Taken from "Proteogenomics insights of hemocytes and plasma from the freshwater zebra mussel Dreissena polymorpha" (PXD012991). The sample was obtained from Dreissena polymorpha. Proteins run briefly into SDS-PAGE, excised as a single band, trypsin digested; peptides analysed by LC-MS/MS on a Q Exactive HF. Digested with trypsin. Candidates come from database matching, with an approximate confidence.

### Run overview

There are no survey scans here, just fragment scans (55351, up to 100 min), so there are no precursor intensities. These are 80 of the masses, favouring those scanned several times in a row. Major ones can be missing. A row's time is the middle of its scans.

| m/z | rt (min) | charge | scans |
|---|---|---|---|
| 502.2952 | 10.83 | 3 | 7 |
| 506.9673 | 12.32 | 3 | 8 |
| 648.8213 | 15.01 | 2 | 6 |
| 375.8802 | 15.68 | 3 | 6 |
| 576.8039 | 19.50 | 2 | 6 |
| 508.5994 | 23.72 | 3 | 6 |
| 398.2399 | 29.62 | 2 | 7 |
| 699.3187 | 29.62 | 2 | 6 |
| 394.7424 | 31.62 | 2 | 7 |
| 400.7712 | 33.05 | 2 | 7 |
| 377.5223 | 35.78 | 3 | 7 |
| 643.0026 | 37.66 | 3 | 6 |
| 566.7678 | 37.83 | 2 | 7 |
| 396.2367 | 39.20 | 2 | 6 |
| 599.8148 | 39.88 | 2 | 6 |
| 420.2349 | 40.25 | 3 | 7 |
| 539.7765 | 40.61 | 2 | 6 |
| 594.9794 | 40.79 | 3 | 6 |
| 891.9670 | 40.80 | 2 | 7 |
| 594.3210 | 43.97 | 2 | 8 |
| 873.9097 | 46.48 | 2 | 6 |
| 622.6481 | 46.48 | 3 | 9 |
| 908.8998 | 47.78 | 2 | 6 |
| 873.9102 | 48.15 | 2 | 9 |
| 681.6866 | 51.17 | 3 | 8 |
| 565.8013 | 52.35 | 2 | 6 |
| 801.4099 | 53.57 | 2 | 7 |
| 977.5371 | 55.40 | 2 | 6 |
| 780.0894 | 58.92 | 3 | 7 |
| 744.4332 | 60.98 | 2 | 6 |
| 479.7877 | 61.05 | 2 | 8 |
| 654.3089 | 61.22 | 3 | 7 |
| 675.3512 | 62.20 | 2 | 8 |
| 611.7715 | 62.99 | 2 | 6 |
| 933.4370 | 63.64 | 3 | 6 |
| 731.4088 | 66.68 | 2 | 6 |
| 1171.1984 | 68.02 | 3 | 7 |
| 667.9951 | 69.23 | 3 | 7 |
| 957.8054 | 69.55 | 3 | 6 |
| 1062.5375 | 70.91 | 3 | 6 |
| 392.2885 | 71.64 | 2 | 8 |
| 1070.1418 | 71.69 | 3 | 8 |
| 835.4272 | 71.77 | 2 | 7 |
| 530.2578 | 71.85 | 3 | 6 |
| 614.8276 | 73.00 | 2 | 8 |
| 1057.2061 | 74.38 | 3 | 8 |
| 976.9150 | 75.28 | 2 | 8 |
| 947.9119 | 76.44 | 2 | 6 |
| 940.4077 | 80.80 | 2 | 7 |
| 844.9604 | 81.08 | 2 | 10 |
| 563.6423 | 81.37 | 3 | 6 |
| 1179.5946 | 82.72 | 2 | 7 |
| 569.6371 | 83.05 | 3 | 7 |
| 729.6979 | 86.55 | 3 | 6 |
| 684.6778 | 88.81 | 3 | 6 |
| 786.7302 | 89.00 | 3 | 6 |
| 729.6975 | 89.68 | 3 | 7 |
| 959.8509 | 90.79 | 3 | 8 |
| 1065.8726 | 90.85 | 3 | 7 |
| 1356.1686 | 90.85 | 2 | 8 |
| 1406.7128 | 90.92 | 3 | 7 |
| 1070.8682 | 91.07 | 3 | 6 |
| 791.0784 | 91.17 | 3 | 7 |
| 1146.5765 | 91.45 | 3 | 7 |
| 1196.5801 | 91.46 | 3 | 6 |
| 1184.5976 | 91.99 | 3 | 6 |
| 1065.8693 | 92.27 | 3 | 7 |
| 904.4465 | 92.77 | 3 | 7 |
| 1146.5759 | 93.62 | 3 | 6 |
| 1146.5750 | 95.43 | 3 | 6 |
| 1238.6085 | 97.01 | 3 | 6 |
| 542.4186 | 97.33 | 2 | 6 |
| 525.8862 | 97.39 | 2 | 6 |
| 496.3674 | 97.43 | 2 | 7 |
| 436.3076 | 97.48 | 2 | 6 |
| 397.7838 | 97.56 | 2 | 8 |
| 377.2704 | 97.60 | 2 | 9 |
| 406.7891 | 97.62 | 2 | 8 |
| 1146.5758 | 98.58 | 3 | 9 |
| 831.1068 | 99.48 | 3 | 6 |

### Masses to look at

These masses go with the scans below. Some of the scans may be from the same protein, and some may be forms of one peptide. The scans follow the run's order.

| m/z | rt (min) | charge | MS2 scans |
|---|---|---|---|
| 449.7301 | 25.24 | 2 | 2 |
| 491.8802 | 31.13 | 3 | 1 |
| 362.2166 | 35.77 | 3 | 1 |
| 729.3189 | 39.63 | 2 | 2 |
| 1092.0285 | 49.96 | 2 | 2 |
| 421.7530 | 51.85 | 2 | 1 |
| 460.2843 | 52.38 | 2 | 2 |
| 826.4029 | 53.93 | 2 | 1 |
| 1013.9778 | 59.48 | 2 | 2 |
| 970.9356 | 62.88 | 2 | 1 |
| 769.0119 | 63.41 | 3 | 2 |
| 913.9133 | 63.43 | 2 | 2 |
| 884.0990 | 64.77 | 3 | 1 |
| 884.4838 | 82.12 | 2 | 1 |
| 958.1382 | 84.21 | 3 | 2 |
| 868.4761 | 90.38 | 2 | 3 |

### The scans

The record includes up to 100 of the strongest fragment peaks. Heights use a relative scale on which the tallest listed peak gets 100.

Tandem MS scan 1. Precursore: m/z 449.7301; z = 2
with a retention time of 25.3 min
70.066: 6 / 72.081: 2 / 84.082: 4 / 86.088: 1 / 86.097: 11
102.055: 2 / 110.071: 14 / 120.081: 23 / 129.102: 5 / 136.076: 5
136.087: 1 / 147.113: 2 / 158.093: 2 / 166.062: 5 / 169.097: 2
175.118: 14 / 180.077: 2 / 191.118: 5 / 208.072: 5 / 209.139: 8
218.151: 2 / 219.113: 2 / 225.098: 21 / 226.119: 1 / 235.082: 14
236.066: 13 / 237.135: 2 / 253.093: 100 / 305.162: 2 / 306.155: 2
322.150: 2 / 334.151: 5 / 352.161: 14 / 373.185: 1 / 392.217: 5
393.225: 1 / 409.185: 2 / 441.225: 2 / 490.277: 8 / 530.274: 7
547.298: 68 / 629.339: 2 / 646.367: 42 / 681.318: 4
Match: DHVGPAFR
Certainty: high
From: Glucosylceramidase (DPMN_085471, A0A9D4BLY6)
Fragment matches:
175.118,y1 +R
393.225,y3 +AF
490.277,y4 +P
547.298,y5 +G
646.367,y6 +V
392.217,y7 2+ +H
253.093,b2 +DH
352.161,b3 +V
409.185,b4 +G
158.093,y1-NH3
305.162,y2-NH3
530.274,y5-NH3
629.339,y6-NH3
235.082,b2-H2O
334.151,b3-H2O
225.098,a2
169.097,int(PA)
191.118,int(AF-CO)
209.139,int(HV-CO)
219.113,int(AF)
226.119,int(GPA)
237.135,int(HV)
373.185,int(GPAF)
70.066,immonium P
72.081,immonium V
110.071,immonium H
120.081,immonium F

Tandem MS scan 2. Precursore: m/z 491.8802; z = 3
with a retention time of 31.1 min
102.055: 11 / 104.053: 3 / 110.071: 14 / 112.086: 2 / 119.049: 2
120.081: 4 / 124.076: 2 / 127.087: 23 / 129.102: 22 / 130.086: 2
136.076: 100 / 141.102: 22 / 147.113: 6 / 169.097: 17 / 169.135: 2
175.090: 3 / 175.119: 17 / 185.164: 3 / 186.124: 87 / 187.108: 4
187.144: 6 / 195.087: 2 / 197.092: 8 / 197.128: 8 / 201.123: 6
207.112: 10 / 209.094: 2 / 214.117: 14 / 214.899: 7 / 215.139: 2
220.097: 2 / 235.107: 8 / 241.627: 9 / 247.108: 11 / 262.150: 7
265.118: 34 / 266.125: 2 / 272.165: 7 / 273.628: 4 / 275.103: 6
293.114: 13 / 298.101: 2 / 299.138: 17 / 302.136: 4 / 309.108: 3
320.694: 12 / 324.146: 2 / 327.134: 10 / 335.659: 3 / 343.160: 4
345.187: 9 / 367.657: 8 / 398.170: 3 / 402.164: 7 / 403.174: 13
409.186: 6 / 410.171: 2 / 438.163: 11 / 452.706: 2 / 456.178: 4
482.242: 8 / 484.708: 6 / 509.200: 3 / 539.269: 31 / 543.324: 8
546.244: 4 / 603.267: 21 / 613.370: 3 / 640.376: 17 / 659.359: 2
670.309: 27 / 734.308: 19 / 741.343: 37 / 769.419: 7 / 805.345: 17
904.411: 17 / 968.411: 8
Match: NVEYYAMGHM(ox)SR
Certainty: high
From: Glucosylceramidase (DPMN_085471, A0A9D4BLY6)
Fragment matches:
175.119,y1 +R
262.150,y2 +S
409.186,y3 +M(ox)
546.244,y4 +H
273.628,y4 2+
603.267,y5 +G
302.136,y5 2+
734.308,y6 +M
367.657,y6 2+
805.345,y7 +A
403.174,y7 2+
968.411,y8 +Y
484.708,y8 2+
214.117,b2 +NV
343.160,b3 +E
345.187,y3-CH4SO
241.627,y4-CH4SO 2+
265.118,y4-NH3 2+
539.269,y5-CH4SO
670.309,y6-CH4SO
335.659,y6-CH4SO 2+
741.343,y7-CH4SO
904.411,y8-CH4SO
452.706,y8-CH4SO 2+
197.092,b2-NH3
186.124,a2
195.087,int(GH)
207.112,int(YA-CO)
235.107,int(YA)
275.103,int(EY-H2O)
293.114,int(EY)
299.138,int(YY-CO)
327.134,int(YY)
398.170,int(YYA)
438.163,int(EYY-H2O)
456.178,int(EYY)
102.055,immonium E
104.053,immonium M
110.071,immonium H
112.086,immonium R-NH3
136.076,immonium Y

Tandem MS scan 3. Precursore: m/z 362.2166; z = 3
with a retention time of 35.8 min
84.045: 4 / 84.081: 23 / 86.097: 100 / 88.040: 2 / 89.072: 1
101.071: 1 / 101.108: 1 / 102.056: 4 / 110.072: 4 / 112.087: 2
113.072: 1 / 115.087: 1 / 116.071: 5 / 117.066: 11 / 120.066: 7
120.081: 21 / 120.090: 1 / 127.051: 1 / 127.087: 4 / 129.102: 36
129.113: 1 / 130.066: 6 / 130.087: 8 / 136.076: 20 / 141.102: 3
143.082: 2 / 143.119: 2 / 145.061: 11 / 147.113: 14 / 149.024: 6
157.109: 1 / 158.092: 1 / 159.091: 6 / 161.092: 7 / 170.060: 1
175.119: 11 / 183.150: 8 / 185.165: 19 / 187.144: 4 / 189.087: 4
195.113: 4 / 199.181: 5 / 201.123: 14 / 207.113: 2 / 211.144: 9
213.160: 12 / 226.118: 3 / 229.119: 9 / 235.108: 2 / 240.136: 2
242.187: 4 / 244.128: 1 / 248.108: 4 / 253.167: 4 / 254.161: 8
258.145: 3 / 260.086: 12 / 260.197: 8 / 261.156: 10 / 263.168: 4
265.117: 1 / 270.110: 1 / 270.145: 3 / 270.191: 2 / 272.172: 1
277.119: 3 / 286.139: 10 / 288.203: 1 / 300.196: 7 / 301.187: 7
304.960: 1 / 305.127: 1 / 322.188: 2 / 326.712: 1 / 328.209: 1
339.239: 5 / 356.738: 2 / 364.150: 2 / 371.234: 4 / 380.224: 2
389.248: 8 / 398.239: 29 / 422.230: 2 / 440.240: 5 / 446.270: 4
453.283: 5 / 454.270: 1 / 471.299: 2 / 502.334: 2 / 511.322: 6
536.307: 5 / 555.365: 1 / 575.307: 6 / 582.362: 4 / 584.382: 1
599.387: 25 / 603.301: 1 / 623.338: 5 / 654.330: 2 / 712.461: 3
Match: SGDLLPLKNK
Certainty: medium
Competing matches: SGDILPLKNK, very low
From: Uncharacterized protein (DPMN_029014, A0A9D4REV8)
Fragment matches, assuming the first:
147.113,y1 +K
261.156,y2 +N
389.248,y3 +K
502.334,y4 +L
599.387,y5 +P
300.196,y5 2+
712.461,y6 +L
356.738,y6 2+
145.061,b2 +SG
260.086,b3 +D
129.102,y1-H2O
130.087,y1-NH3
244.128,y2-NH3
582.362,y5-NH3
127.051,b2-H2O
117.066,a2
286.139,int(GDL)
339.239,int(PLK)
453.283,int(PLKN)
84.081,immonium K-NH3
86.097,immonium L/I
88.040,immonium D
101.108,immonium K

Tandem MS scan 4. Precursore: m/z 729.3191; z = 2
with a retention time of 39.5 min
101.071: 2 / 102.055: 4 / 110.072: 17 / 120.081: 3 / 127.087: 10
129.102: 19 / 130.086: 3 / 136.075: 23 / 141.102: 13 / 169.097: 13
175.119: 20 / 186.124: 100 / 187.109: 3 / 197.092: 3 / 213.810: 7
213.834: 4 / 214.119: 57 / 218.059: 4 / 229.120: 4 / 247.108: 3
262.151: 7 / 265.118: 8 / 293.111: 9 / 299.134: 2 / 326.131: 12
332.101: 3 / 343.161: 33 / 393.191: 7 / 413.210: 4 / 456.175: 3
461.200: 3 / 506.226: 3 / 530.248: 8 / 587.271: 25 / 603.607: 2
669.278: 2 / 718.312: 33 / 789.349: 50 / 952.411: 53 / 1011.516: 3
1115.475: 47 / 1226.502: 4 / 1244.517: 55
Compared with scan 2, the neutral mass is about 16.00 Da lighter. Shared peaks include scan 2's b2, b3, y1 and y2. Moved by the same mass: scan 2's y3 to 393.191, y4 to 530.248, y5 to 587.271, y6 to 718.312, y7 to 789.349.
Match: NVEYYAMGHMSR
Certainty: high
From: Glucosylceramidase (DPMN_085471, A0A9D4BLY6)
Fragment matches:
175.119,y1 +R
262.151,y2 +S
393.191,y3 +M
530.248,y4 +H
587.271,y5 +G
718.312,y6 +M
789.349,y7 +A
952.411,y8 +Y
1115.475,y9 +Y
1244.517,y10 +E
214.119,b2 +NV
343.161,b3 +E
506.226,b4 +Y
1226.502,y10-H2O
197.092,b2-NH3
326.131,b3-NH3
186.124,a2
229.120,int(VE)
265.118,int(EY-CO)
293.111,int(EY)
456.175,int(EYY)
102.055,immonium E
110.072,immonium H
136.075,immonium Y

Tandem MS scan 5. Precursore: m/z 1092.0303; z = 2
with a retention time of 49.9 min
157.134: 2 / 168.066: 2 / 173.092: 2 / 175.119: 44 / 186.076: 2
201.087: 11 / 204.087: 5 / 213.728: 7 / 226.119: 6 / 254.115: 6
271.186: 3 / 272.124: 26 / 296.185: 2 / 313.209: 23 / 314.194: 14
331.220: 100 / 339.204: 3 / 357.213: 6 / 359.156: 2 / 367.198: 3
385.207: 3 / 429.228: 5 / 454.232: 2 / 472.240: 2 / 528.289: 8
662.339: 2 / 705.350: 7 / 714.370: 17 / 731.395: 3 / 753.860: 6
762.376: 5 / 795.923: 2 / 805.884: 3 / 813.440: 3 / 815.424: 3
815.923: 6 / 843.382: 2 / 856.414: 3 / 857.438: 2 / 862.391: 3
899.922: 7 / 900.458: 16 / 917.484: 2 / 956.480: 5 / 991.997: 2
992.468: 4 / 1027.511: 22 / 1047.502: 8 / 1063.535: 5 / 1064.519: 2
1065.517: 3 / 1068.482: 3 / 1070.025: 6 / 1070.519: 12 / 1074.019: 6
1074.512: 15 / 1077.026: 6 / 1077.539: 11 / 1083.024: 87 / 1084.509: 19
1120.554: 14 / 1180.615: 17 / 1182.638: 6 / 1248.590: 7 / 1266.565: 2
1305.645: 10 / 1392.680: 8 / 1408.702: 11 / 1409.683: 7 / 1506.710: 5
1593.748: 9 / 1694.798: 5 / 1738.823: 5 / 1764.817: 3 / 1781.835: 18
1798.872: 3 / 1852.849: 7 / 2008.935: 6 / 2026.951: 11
Match: EAAISTSNSGQGYSVWVDRR
Certainty: high
From: Glucosylceramidase (DPMN_085471, A0A9D4BLY6)
Fragment matches:
175.119,y1 +R
331.220,y2 +R
731.395,y5 +WVD
917.484,y7 +SV
1409.683,y12
705.350,y12 2+
762.376,y13 2+ +N
805.884,y14 2+ +S
856.414,y15 2+ +T
1798.872,y16 +S
899.922,y16 2+
956.480,y17 2+ +I
991.997,y18 2+ +A
1027.511,y19 2+ +A
201.087,b2 +EA
272.124,b3 +A
385.207,b4 +I
472.240,b5 +S
1266.565,b13
1852.849,b18
2008.935,b19 +R
313.209,y2-H2O
314.194,y2-NH3
429.228,y3-NH3
528.289,y4-NH3
714.370,y5-NH3
813.440,y6-NH3
900.458,y7-NH3
1063.535,y8-NH3
1120.554,y9-NH3
1248.590,y10-NH3
1305.645,y11-NH3
1392.680,y12-NH3
1506.710,y13-NH3
753.860,y13-NH3 2+
1593.748,y14-NH3
1694.798,y15-NH3
1781.835,y16-NH3
254.115,b3-H2O
367.198,b4-H2O
454.232,b5-H2O
843.382,b9-H2O
173.092,a2
357.213,a4
1083.024,p-H2O 2+

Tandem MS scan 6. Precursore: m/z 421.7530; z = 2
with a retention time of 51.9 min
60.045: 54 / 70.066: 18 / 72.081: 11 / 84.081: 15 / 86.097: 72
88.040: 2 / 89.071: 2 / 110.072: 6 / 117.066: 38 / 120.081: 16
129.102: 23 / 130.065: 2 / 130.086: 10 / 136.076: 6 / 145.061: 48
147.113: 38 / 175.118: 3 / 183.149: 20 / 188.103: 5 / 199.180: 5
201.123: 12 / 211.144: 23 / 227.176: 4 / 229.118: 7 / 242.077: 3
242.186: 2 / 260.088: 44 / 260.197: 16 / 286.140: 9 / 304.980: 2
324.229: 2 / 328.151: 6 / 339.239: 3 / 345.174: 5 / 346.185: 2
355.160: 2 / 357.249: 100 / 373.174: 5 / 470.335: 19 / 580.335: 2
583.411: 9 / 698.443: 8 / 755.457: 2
Match: SGDLLPLK
Certainty: medium
Competing matches: SGDILPLK, very low
From: Uncharacterized protein (DPMN_029014, A0A9D4REV8)
Fragment matches, assuming the first:
147.113,y1 +K
260.197,y2 +L
357.249,y3 +P
470.335,y4 +L
583.411,y5 +L
698.443,y6 +D
145.061,b2 +SG
260.088,b3 +D
373.174,b4 +L
129.102,y1-H2O
130.086,y1-NH3
242.186,y2-H2O
339.239,y3-H2O
242.077,b3-H2O
355.160,b4-H2O
60.045,a1
117.066,a2
345.174,a4
183.149,int(LP-CO)
199.180,int(LL-CO)
201.123,int(DL-CO)
211.144,int(LP)
227.176,int(LL)
229.118,int(DL)
286.140,int(GDL)
324.229,int(LLP)
70.066,immonium P
84.081,immonium K-NH3
86.097,immonium L/I
88.040,immonium D

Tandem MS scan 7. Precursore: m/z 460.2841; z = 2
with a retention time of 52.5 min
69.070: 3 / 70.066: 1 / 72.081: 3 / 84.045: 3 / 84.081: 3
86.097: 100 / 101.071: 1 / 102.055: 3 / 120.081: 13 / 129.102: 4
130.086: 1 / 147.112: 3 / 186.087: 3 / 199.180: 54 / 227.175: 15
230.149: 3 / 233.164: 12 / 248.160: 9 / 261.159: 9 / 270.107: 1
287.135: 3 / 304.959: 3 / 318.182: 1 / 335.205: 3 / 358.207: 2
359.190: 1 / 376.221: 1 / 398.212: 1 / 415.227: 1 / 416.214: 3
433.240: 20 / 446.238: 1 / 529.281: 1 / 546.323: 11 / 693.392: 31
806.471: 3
Match: IIFIGQTK
Certainty: fairly high
Competing matches: LIFIGQTK, very low
From: Glucosylceramidase (DPMN_085471, A0A9D4BLY6)
Fragment matches, assuming the first:
147.112,y1 +K
248.160,y2 +T
376.221,y3 +Q
433.240,y4 +G
546.323,y5 +I
693.392,y6 +F
806.471,y7 +I
227.175,b2 +II
129.102,y1-H2O
130.086,y1-NH3
230.149,y2-H2O
358.207,y3-H2O
359.190,y3-NH3
415.227,y4-H2O
416.214,y4-NH3
199.180,a2
186.087,int(GQ)
233.164,int(IF-CO)
261.159,int(IF)
287.135,int(GQT)
318.182,int(FIG)
446.238,int(FIGQ)
84.045,immonium Q-NH3
84.081,immonium K-NH3
86.097,immonium L/I
101.071,immonium Q
120.081,immonium F

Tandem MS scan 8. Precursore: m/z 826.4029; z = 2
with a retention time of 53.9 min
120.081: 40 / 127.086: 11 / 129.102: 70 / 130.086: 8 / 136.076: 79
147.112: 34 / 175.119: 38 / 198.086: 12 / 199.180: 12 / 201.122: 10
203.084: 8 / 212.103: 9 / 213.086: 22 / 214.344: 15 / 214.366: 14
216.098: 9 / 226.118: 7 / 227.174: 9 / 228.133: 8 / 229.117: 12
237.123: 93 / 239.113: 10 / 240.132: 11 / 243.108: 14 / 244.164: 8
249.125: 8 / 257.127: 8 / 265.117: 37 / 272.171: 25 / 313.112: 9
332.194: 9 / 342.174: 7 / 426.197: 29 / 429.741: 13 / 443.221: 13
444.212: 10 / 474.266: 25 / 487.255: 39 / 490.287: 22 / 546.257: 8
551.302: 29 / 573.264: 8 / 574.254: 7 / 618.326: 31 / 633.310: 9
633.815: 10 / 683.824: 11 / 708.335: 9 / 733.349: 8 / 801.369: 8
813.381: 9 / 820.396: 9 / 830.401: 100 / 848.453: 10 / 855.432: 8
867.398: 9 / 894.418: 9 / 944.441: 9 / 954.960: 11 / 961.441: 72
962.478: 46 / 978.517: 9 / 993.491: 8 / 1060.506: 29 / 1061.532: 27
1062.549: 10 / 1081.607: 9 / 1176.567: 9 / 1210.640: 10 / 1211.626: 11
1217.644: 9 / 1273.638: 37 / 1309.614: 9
Match: LDNTFVMPDSAQNAK with an M+1 precursor
Certainty: fairly high
From: Uncharacterized protein (DPMN_029014, A0A9D4REV8)
Fragment matches:
147.112,y1 +K
332.194,y3 +NA
618.326,y6 +SAQ
733.349,y7 +D
830.401,y8 +P
961.441,y9 +M
1060.506,y10 +V
229.117,b2 +LD
444.212,b4 +NT
129.102,y1-H2O
130.086,y1-NH3
443.221,y4-NH3
813.381,y8-NH3
426.197,b4-H2O
573.264,b5-H2O
574.254,b5-NH3
201.122,a2
120.081,immonium F

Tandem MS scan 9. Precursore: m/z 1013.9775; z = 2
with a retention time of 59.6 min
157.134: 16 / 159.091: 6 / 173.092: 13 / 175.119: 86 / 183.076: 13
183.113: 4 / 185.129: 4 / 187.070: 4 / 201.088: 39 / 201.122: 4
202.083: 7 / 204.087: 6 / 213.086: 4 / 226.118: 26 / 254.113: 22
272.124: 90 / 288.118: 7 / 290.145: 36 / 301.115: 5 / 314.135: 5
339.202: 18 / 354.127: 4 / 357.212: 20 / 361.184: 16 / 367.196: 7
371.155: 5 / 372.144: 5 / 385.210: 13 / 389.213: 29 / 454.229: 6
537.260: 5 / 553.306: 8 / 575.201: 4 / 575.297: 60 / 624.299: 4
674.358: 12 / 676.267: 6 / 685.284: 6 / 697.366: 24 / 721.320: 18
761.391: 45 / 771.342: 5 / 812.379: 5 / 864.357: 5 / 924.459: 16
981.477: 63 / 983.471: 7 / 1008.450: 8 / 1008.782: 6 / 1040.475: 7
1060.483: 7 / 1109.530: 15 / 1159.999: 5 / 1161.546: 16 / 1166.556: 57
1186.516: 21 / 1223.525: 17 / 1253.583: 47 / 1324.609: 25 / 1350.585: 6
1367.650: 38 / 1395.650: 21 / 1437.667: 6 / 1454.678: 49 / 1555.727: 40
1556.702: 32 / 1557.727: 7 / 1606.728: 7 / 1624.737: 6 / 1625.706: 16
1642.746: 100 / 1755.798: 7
Against scan 5, this peptide measures about 156.11 Da lighter. Recurring here: that scan's b2, b3, b4 and y1. Shifted by that mass: scan 5's y5 to 575.297 (y4 here), y7 to 761.391 (y6 here), y12 to 1253.583 (y11 here), y16 to 1642.746 (y15 here).
Match: EAAISTSNSGQGYSVWVDR
Certainty: high
From: Glucosylceramidase (DPMN_085471, A0A9D4BLY6)
Fragment matches:
175.119,y1 +R
290.145,y2 +D
389.213,y3 +V
575.297,y4 +W
674.358,y5 +V
761.391,y6 +S
924.459,y7 +Y
981.477,y8 +G
1109.530,y9 +Q
1166.556,y10 +G
1253.583,y11 +S
1367.650,y12 +N
1454.678,y13 +S
1555.727,y14 +T
1642.746,y15 +S
1755.798,y16 +I
201.088,b2 +EA
272.124,b3 +A
385.210,b4 +I
1350.585,y12-NH3
1437.667,y13-NH3
1624.737,y15-H2O
1625.706,y15-NH3
183.076,b2-H2O
254.113,b3-H2O
367.196,b4-H2O
454.229,b5-H2O
173.092,a2
357.212,a4
157.134,int(AI-CO)
183.113,int(IS-H2O)
185.129,int(AI)
201.122,int(IS)
202.083,int(SN)
159.091,immonium W

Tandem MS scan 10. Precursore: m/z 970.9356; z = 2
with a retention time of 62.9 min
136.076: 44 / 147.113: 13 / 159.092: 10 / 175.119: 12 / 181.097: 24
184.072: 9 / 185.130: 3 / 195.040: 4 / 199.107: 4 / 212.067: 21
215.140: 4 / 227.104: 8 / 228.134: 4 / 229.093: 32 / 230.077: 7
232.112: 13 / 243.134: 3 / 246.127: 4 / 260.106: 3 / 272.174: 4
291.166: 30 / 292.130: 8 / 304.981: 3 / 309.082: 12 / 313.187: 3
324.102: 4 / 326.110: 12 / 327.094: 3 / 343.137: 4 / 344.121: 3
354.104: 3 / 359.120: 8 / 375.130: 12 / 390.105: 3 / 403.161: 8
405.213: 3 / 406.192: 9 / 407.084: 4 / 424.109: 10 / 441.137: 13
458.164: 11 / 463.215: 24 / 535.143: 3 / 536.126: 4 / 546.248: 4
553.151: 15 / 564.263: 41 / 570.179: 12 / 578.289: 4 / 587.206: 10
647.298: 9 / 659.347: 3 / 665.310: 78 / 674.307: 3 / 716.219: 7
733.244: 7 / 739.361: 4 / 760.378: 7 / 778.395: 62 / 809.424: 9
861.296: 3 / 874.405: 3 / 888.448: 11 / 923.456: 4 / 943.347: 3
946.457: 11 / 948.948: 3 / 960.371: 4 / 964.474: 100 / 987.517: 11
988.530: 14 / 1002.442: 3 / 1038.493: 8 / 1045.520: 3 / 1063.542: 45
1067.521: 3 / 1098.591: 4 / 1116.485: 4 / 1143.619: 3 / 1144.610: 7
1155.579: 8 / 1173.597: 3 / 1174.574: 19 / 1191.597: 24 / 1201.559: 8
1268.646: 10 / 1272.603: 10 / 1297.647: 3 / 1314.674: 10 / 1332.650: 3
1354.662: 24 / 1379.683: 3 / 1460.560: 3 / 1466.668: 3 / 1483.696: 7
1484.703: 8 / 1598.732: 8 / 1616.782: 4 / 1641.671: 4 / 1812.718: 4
Match: NNNDEYQVWLTTGDGSK
Certainty: high
From: Glucosylceramidase (DPMN_085471, A0A9D4BLY6)
Fragment matches:
147.113,y1 +K
291.166,y3 +GS
406.192,y4 +D
463.215,y5 +G
564.263,y6 +T
665.310,y7 +T
778.395,y8 +L
964.474,y9 +W
1063.542,y10 +V
1191.597,y11 +Q
1354.662,y12 +Y
1483.696,y13 +E
1598.732,y14 +D
229.093,b2 +NN
343.137,b3 +N
458.164,b4 +D
587.206,b5 +E
546.248,y6-H2O
647.298,y7-H2O
760.378,y8-H2O
946.457,y9-H2O
1173.597,y11-H2O
1174.574,y11-NH3
1466.668,y13-NH3
212.067,b2-NH3
326.110,b3-NH3
441.137,b4-NH3
570.179,b5-NH3
733.244,b6-NH3
861.296,b7-NH3
960.371,b8-NH3
215.140,int(LT)
228.134,int(QV)
230.077,int(ND)
292.130,int(YQ)
344.121,int(NND)
359.120,int(NDE)
136.076,immonium Y
159.092,immonium W
1484.703,y13 isotope

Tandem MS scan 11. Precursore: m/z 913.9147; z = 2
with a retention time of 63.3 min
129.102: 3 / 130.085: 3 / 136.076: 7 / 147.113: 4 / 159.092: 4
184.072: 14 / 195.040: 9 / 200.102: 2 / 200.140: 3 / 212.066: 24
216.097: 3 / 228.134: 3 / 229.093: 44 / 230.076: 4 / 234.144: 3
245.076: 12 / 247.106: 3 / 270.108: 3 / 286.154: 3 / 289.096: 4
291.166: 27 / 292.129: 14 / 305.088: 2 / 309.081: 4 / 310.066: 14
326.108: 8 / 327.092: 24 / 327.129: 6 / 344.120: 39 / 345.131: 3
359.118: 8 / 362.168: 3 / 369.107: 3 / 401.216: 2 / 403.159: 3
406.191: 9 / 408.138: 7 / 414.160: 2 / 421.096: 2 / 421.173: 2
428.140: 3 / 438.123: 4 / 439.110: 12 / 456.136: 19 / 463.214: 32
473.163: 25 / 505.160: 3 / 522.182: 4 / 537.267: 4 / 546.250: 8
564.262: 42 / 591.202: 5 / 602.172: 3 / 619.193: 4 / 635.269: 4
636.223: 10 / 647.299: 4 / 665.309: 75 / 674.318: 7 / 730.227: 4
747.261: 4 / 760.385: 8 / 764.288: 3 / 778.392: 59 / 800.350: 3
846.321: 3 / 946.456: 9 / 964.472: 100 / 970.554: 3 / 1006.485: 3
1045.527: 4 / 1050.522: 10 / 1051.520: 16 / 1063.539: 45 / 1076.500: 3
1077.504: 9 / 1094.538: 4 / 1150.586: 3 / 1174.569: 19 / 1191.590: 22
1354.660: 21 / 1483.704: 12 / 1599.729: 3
Against scan 10, the neutral mass is about 114.04 Da lighter. Recurring here: scan 10's y6, y7, y8, y9, y10, y11, y12 and y13. Moved by the same mass: that scan's b4 to 344.120 (b3 here), b5 to 473.163 (b4 here).
Match: NNDEYQVWLTTGDGSK
Certainty: high
From: Glucosylceramidase (DPMN_085471, A0A9D4BLY6)
Fragment matches:
147.113,y1 +K
234.144,y2 +S
291.166,y3 +G
406.191,y4 +D
463.214,y5 +G
564.262,y6 +T
665.309,y7 +T
778.392,y8 +L
964.472,y9 +W
1063.539,y10 +V
1191.590,y11 +Q
1354.660,y12 +Y
1483.704,y13 +E
229.093,b2 +NN
344.120,b3 +D
473.163,b4 +E
636.223,b5 +Y
764.288,b6 +Q
129.102,y1-H2O
130.085,y1-NH3
546.250,y6-H2O
647.299,y7-H2O
760.385,y8-H2O
946.456,y9-H2O
1045.527,y10-H2O
1174.569,y11-NH3
212.066,b2-NH3
326.108,b3-H2O
327.092,b3-NH3
456.136,b4-NH3
619.193,b5-NH3
747.261,b6-NH3
846.321,b7-NH3
200.140,int(QV-CO)
228.134,int(QV)
230.076,int(ND)
245.076,int(DE)
286.154,int(VW)
292.129,int(YQ)
359.118,int(NDE)
401.216,int(WLT)
403.159,int(EYQ-H2O)
408.138,int(DEY)
421.173,int(EYQ)
522.182,int(NDEY)
136.076,immonium Y
159.092,immonium W

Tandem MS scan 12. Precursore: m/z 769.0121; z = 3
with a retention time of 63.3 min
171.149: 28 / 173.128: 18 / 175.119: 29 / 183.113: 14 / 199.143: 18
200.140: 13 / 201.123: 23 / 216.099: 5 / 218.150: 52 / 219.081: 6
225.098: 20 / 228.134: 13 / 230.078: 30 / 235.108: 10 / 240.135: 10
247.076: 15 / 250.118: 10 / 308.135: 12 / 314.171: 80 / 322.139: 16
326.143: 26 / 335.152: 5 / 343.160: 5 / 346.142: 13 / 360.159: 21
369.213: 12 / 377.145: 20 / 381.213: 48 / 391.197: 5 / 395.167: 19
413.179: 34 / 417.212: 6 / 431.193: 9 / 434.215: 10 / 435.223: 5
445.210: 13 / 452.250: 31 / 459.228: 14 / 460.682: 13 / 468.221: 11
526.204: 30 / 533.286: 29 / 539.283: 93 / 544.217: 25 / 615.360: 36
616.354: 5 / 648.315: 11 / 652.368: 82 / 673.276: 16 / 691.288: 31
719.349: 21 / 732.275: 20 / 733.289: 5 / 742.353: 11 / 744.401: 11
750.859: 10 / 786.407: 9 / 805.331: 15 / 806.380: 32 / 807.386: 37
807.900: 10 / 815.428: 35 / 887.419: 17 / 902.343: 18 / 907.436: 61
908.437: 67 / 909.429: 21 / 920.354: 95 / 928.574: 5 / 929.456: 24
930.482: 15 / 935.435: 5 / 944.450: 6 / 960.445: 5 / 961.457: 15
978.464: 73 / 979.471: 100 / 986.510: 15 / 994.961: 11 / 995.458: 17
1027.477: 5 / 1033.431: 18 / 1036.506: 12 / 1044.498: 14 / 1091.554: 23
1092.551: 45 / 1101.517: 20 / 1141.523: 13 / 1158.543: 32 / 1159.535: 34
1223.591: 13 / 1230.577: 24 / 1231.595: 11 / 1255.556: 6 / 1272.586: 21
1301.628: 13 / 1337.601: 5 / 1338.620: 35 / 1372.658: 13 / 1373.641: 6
Match: TSHSMFGGDLNGGDNYLSAYAK
Certainty: high
From: Glucosylceramidase (DPMN_085471, A0A9D4BLY6)
Fragment matches:
218.150,y2 +AK
381.213,y3 +Y
452.250,y4 +A
539.283,y5 +S
652.368,y6 +L
815.428,y7 +Y
1044.498,y9 +DN
1101.517,y10 +G
1158.543,y11 +G
1272.586,y12 +N
750.859,y14 2+ +DL
326.143,b3 +TSH
413.179,b4 +S
544.217,b5 +M
691.288,b6 +F
346.142,b6 2+
805.331,b8 +GG
920.354,b9 +D
460.682,b9 2+
1033.431,b10 +L
200.140,y2-H2O
201.123,y2-NH3
435.223,y4-NH3
1027.477,y9-NH3
1141.523,y11-NH3
1255.556,y12-NH3
308.135,b3-H2O
395.167,b4-H2O
526.204,b5-H2O
673.276,b6-H2O
902.343,b9-H2O
230.078,int(GGD)
322.139,int(SAY)
343.160,int(DLN)
377.145,int(FGGD)
391.197,int(NYL)
Probably co-isolated: VVDMLATSADVVC(cam)R, charge 2, m/z 768.38; its peaks: y1 175.119, b2 199.143, b3 314.171, y2 335.152, y3 434.215, b4 445.210, y4 533.286, y5 648.315, y6 719.349, y7 806.380, y9 978.464, y10 1091.554

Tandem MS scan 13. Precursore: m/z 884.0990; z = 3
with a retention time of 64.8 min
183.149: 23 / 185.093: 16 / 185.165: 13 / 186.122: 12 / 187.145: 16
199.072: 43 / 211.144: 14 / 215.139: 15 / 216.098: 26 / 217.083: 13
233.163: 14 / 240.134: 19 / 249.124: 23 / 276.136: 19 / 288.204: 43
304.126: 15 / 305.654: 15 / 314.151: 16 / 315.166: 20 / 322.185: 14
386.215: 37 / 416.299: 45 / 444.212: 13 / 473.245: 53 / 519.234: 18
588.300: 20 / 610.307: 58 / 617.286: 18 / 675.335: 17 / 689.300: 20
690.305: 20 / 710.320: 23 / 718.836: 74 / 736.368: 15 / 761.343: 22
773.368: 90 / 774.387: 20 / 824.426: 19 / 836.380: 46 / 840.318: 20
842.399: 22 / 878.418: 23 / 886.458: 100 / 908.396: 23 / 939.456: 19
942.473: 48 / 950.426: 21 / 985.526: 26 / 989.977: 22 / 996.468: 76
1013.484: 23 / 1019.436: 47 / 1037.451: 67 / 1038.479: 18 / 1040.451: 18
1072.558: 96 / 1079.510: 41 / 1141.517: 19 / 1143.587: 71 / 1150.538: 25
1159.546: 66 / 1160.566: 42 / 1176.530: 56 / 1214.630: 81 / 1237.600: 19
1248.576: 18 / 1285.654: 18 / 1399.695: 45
Match: RQSMEGFGGSLTNAAASVIYHSPNR
Certainty: high
From: Glucosylceramidase (DPMN_085471, A0A9D4BLY6)
Fragment matches:
386.215,y3 +PNR
473.245,y4 +S
610.307,y5 +H
305.654,y5 2+
773.368,y6 +Y
886.458,y7 +I
985.526,y8 +V
1072.558,y9 +S
1143.587,y10 +A
1214.630,y11 +A
1285.654,y12 +A
1399.695,y13 +N
689.300,b6
836.380,b7 +F
950.426,b9 +GG
1037.451,b10 +S
519.234,b10 2+
1150.538,b11 +L
718.836,b14 2+ +TNA
939.456,b19 2+
1019.436,b10-H2O
617.286,b12-H2O 2+
710.320,b14-NH3 2+
878.418,p-NH3 3+
185.093,int(SP)
187.145,int(LT-CO)
215.139,int(LT)
216.098,int(QS)
315.166,int(GGSL)

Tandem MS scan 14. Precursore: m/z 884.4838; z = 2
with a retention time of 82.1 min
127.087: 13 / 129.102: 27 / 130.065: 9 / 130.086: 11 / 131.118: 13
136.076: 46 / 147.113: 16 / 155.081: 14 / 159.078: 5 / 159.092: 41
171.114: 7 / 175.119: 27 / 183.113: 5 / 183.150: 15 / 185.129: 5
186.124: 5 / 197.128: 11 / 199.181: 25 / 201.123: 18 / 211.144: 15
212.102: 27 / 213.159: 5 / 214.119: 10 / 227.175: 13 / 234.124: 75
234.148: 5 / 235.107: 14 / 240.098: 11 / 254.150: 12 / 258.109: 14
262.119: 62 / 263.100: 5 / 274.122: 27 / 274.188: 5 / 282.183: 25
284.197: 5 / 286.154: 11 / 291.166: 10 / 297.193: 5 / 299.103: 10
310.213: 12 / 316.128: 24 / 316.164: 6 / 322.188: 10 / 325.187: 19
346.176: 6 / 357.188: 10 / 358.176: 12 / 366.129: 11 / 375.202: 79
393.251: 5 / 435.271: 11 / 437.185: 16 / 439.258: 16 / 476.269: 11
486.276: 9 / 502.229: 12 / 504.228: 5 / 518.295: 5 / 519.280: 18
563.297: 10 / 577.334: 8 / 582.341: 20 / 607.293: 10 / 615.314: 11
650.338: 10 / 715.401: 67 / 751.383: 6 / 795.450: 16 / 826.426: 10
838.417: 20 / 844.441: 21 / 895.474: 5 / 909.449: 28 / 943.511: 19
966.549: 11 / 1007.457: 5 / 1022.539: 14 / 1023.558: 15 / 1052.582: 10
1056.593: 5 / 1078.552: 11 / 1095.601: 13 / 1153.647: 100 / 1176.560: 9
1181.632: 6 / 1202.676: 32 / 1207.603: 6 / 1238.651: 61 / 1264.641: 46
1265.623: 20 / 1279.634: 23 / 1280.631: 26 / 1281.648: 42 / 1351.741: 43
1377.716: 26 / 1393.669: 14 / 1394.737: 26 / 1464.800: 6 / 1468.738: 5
Match: ISVWEPLVEPVLDSGK
Certainty: high
From: Uncharacterized protein (DPMN_029014, A0A9D4REV8)
Fragment matches:
147.113,y1 +K
291.166,y3 +SG
519.280,y5 +LD
715.401,y7 +PV
844.441,y8 +E
943.511,y9 +V
1056.593,y10 +L
1153.647,y11 +P
201.123,b2 +IS
486.276,b4 +VW
615.314,b5 +E
129.102,y1-H2O
130.086,y1-NH3
186.124,y2-H2O
826.426,y8-H2O
183.113,b2-H2O
282.183,b3-H2O
310.213,int(PLV)
439.258,int(EPLV)
502.229,int(SVWE)
159.092,immonium W
Probably co-isolated: LC(cam)YVALDFEQEMQIASTSSSLEK, charge 3, m/z 883.75; its peaks: b2 274.122, b3 437.185, y4 476.269, b5 607.293, y6 650.338, y7 751.383, y8 838.417, y9 909.449, y10 1022.539

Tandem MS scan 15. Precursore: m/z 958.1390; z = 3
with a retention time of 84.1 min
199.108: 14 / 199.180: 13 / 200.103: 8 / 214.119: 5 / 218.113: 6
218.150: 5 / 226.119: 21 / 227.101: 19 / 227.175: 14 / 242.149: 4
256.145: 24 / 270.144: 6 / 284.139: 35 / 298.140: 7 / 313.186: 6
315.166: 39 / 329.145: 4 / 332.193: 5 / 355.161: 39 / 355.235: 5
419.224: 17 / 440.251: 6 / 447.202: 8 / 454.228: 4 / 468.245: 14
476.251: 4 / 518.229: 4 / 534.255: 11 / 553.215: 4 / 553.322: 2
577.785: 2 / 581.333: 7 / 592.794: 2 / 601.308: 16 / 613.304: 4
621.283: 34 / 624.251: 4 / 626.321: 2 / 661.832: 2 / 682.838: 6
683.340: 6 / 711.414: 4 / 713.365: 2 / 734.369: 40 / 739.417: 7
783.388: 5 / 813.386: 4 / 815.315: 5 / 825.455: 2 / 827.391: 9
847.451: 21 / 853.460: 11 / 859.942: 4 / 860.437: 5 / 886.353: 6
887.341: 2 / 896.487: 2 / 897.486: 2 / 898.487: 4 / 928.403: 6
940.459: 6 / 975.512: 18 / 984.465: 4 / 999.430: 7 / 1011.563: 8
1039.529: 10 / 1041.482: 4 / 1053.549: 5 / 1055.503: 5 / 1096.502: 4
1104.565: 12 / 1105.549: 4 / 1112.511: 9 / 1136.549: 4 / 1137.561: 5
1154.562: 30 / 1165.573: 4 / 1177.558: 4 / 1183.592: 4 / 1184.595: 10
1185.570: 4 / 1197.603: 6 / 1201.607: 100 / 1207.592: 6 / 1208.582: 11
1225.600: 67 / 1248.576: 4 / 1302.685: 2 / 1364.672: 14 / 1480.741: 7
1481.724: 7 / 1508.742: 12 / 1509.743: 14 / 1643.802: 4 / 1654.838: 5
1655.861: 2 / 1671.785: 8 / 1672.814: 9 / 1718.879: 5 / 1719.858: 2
Match: LLIFDHNWDAPWYPEQILSDSNAK
Certainty: high
From: Glucosylceramidase (DPMN_085471, A0A9D4BLY6)
Fragment matches:
218.150,y2 +AK
332.193,y3 +N
419.224,y4 +S
534.255,y5 +D
621.283,y6 +S
734.369,y7 +L
847.451,y8 +I
975.512,y9 +Q
1104.565,y10 +E
1201.607,y11 +P
601.308,y11 2+
1364.672,y12 +Y
682.838,y12 2+
227.175,b2 +LL
739.417,b6
853.460,b7 +N
1039.529,b8 +W
1154.562,b9 +D
577.785,b9 2+
1225.600,b10 +A
613.304,b10 2+
661.832,b11 2+ +P
1508.742,b12 +W
1671.785,b13 +Y
315.166,y3-NH3
1183.592,y11-H2O
592.794,y11-NH3 2+
1136.549,b9-H2O
1207.592,b10-H2O
1208.582,b10-NH3
827.391,b13-H2O 2+
199.180,a2
711.414,a6
1197.603,a10
1480.741,a12
1643.802,a13
199.108,int(PE-CO)
227.101,int(PE)
242.149,int(QI)
256.145,int(PW-CO)
284.139,int(PW)
355.161,int(PEQ)
355.235,int(QIL)
447.202,int(PWY)
468.245,int(PEQI)
553.215,int(DHNW)
581.333,int(PEQIL)
683.340,y12 2+ isotope
1137.561,b9-H2O isotope
1509.743,b12 isotope

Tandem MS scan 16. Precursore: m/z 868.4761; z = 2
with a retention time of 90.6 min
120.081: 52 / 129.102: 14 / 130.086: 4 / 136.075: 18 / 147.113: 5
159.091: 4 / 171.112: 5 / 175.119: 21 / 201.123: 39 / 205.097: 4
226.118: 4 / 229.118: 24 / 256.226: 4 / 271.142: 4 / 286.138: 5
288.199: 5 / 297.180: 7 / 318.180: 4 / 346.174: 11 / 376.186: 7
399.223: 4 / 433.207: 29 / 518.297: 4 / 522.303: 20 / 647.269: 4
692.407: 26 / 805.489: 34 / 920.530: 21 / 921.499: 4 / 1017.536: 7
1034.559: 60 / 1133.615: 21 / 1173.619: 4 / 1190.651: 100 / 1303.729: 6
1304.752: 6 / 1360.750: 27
Match: DLFGLGVNDLGISFLR
Certainty: high
From: Glucosylceramidase (DPMN_085471, A0A9D4BLY6)
Fragment matches:
175.119,y1 +R
288.199,y2 +L
522.303,y4 +SF
692.407,y6 +GI
805.489,y7 +L
1034.559,y9 +ND
1133.615,y10 +V
1190.651,y11 +G
1303.729,y12 +L
1360.750,y13 +G
229.118,b2 +DL
376.186,b3 +F
433.207,b4 +G
1017.536,y9-NH3
1173.619,y11-NH3
201.123,a2
171.112,int(GL)
205.097,int(FG)
271.142,int(GVN)
286.138,int(DLG)
318.180,int(LFG)
399.223,int(DLGI)
120.081,immonium F

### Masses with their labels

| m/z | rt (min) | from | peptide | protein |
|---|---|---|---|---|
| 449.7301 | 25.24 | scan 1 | DHVGPAFR | Glucosylceramidase (A0A9D4BLY6) |
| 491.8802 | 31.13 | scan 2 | NVEYYAMGHM(ox)SR | Glucosylceramidase (A0A9D4BLY6) |
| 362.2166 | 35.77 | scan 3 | SGDLLPLKNK (I or L uncertain) | Uncharacterized protein (A0A9D4REV8) |
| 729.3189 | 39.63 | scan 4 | NVEYYAMGHMSR | Glucosylceramidase (A0A9D4BLY6) |
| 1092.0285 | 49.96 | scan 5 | EAAISTSNSGQGYSVWVDRR | Glucosylceramidase (A0A9D4BLY6) |
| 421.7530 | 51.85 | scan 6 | SGDLLPLK (I or L uncertain) | Uncharacterized protein (A0A9D4REV8) |
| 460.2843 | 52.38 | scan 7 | IIFIGQTK | Glucosylceramidase (A0A9D4BLY6) |
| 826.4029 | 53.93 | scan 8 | LDNTFVMPDSAQNAK with an M+1 precursor | Uncharacterized protein (A0A9D4REV8) |
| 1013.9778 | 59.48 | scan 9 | EAAISTSNSGQGYSVWVDR | Glucosylceramidase (A0A9D4BLY6) |
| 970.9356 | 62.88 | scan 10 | NNNDEYQVWLTTGDGSK | Glucosylceramidase (A0A9D4BLY6) |
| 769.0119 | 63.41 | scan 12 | TSHSMFGGDLNGGDNYLSAYAK | Glucosylceramidase (A0A9D4BLY6) |
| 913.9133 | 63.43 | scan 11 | NNDEYQVWLTTGDGSK | Glucosylceramidase (A0A9D4BLY6) |
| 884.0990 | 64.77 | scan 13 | RQSMEGFGGSLTNAAASVIYHSPNR | Glucosylceramidase (A0A9D4BLY6) |
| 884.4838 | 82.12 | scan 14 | ISVWEPLVEPVLDSGK | Uncharacterized protein (A0A9D4REV8) |
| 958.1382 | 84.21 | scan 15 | LLIFDHNWDAPWYPEQILSDSNAK | Glucosylceramidase (A0A9D4BLY6) |
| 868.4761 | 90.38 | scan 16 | DLFGLGVNDLGISFLR | Glucosylceramidase (A0A9D4BLY6) |

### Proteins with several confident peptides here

- Scans 1, 2, 4, 5, 7, 9, 10, 11, 12, 13, 15 and 16: 11 peptides of Glucosylceramidase (DPMN_085471, A0A9D4BLY6). These scans cover residues 25-41, 46-65, 68-92, 98-113, 183-204, 252-259, 267-290, 344-351 and 395-406 of its 430 residues.
- Scans 3, 6, 8 and 14: 4 peptides of Uncharacterized protein (DPMN_029014, A0A9D4REV8). These scans cover residues 205-220, 318-332 and 337-346 of its 711 residues.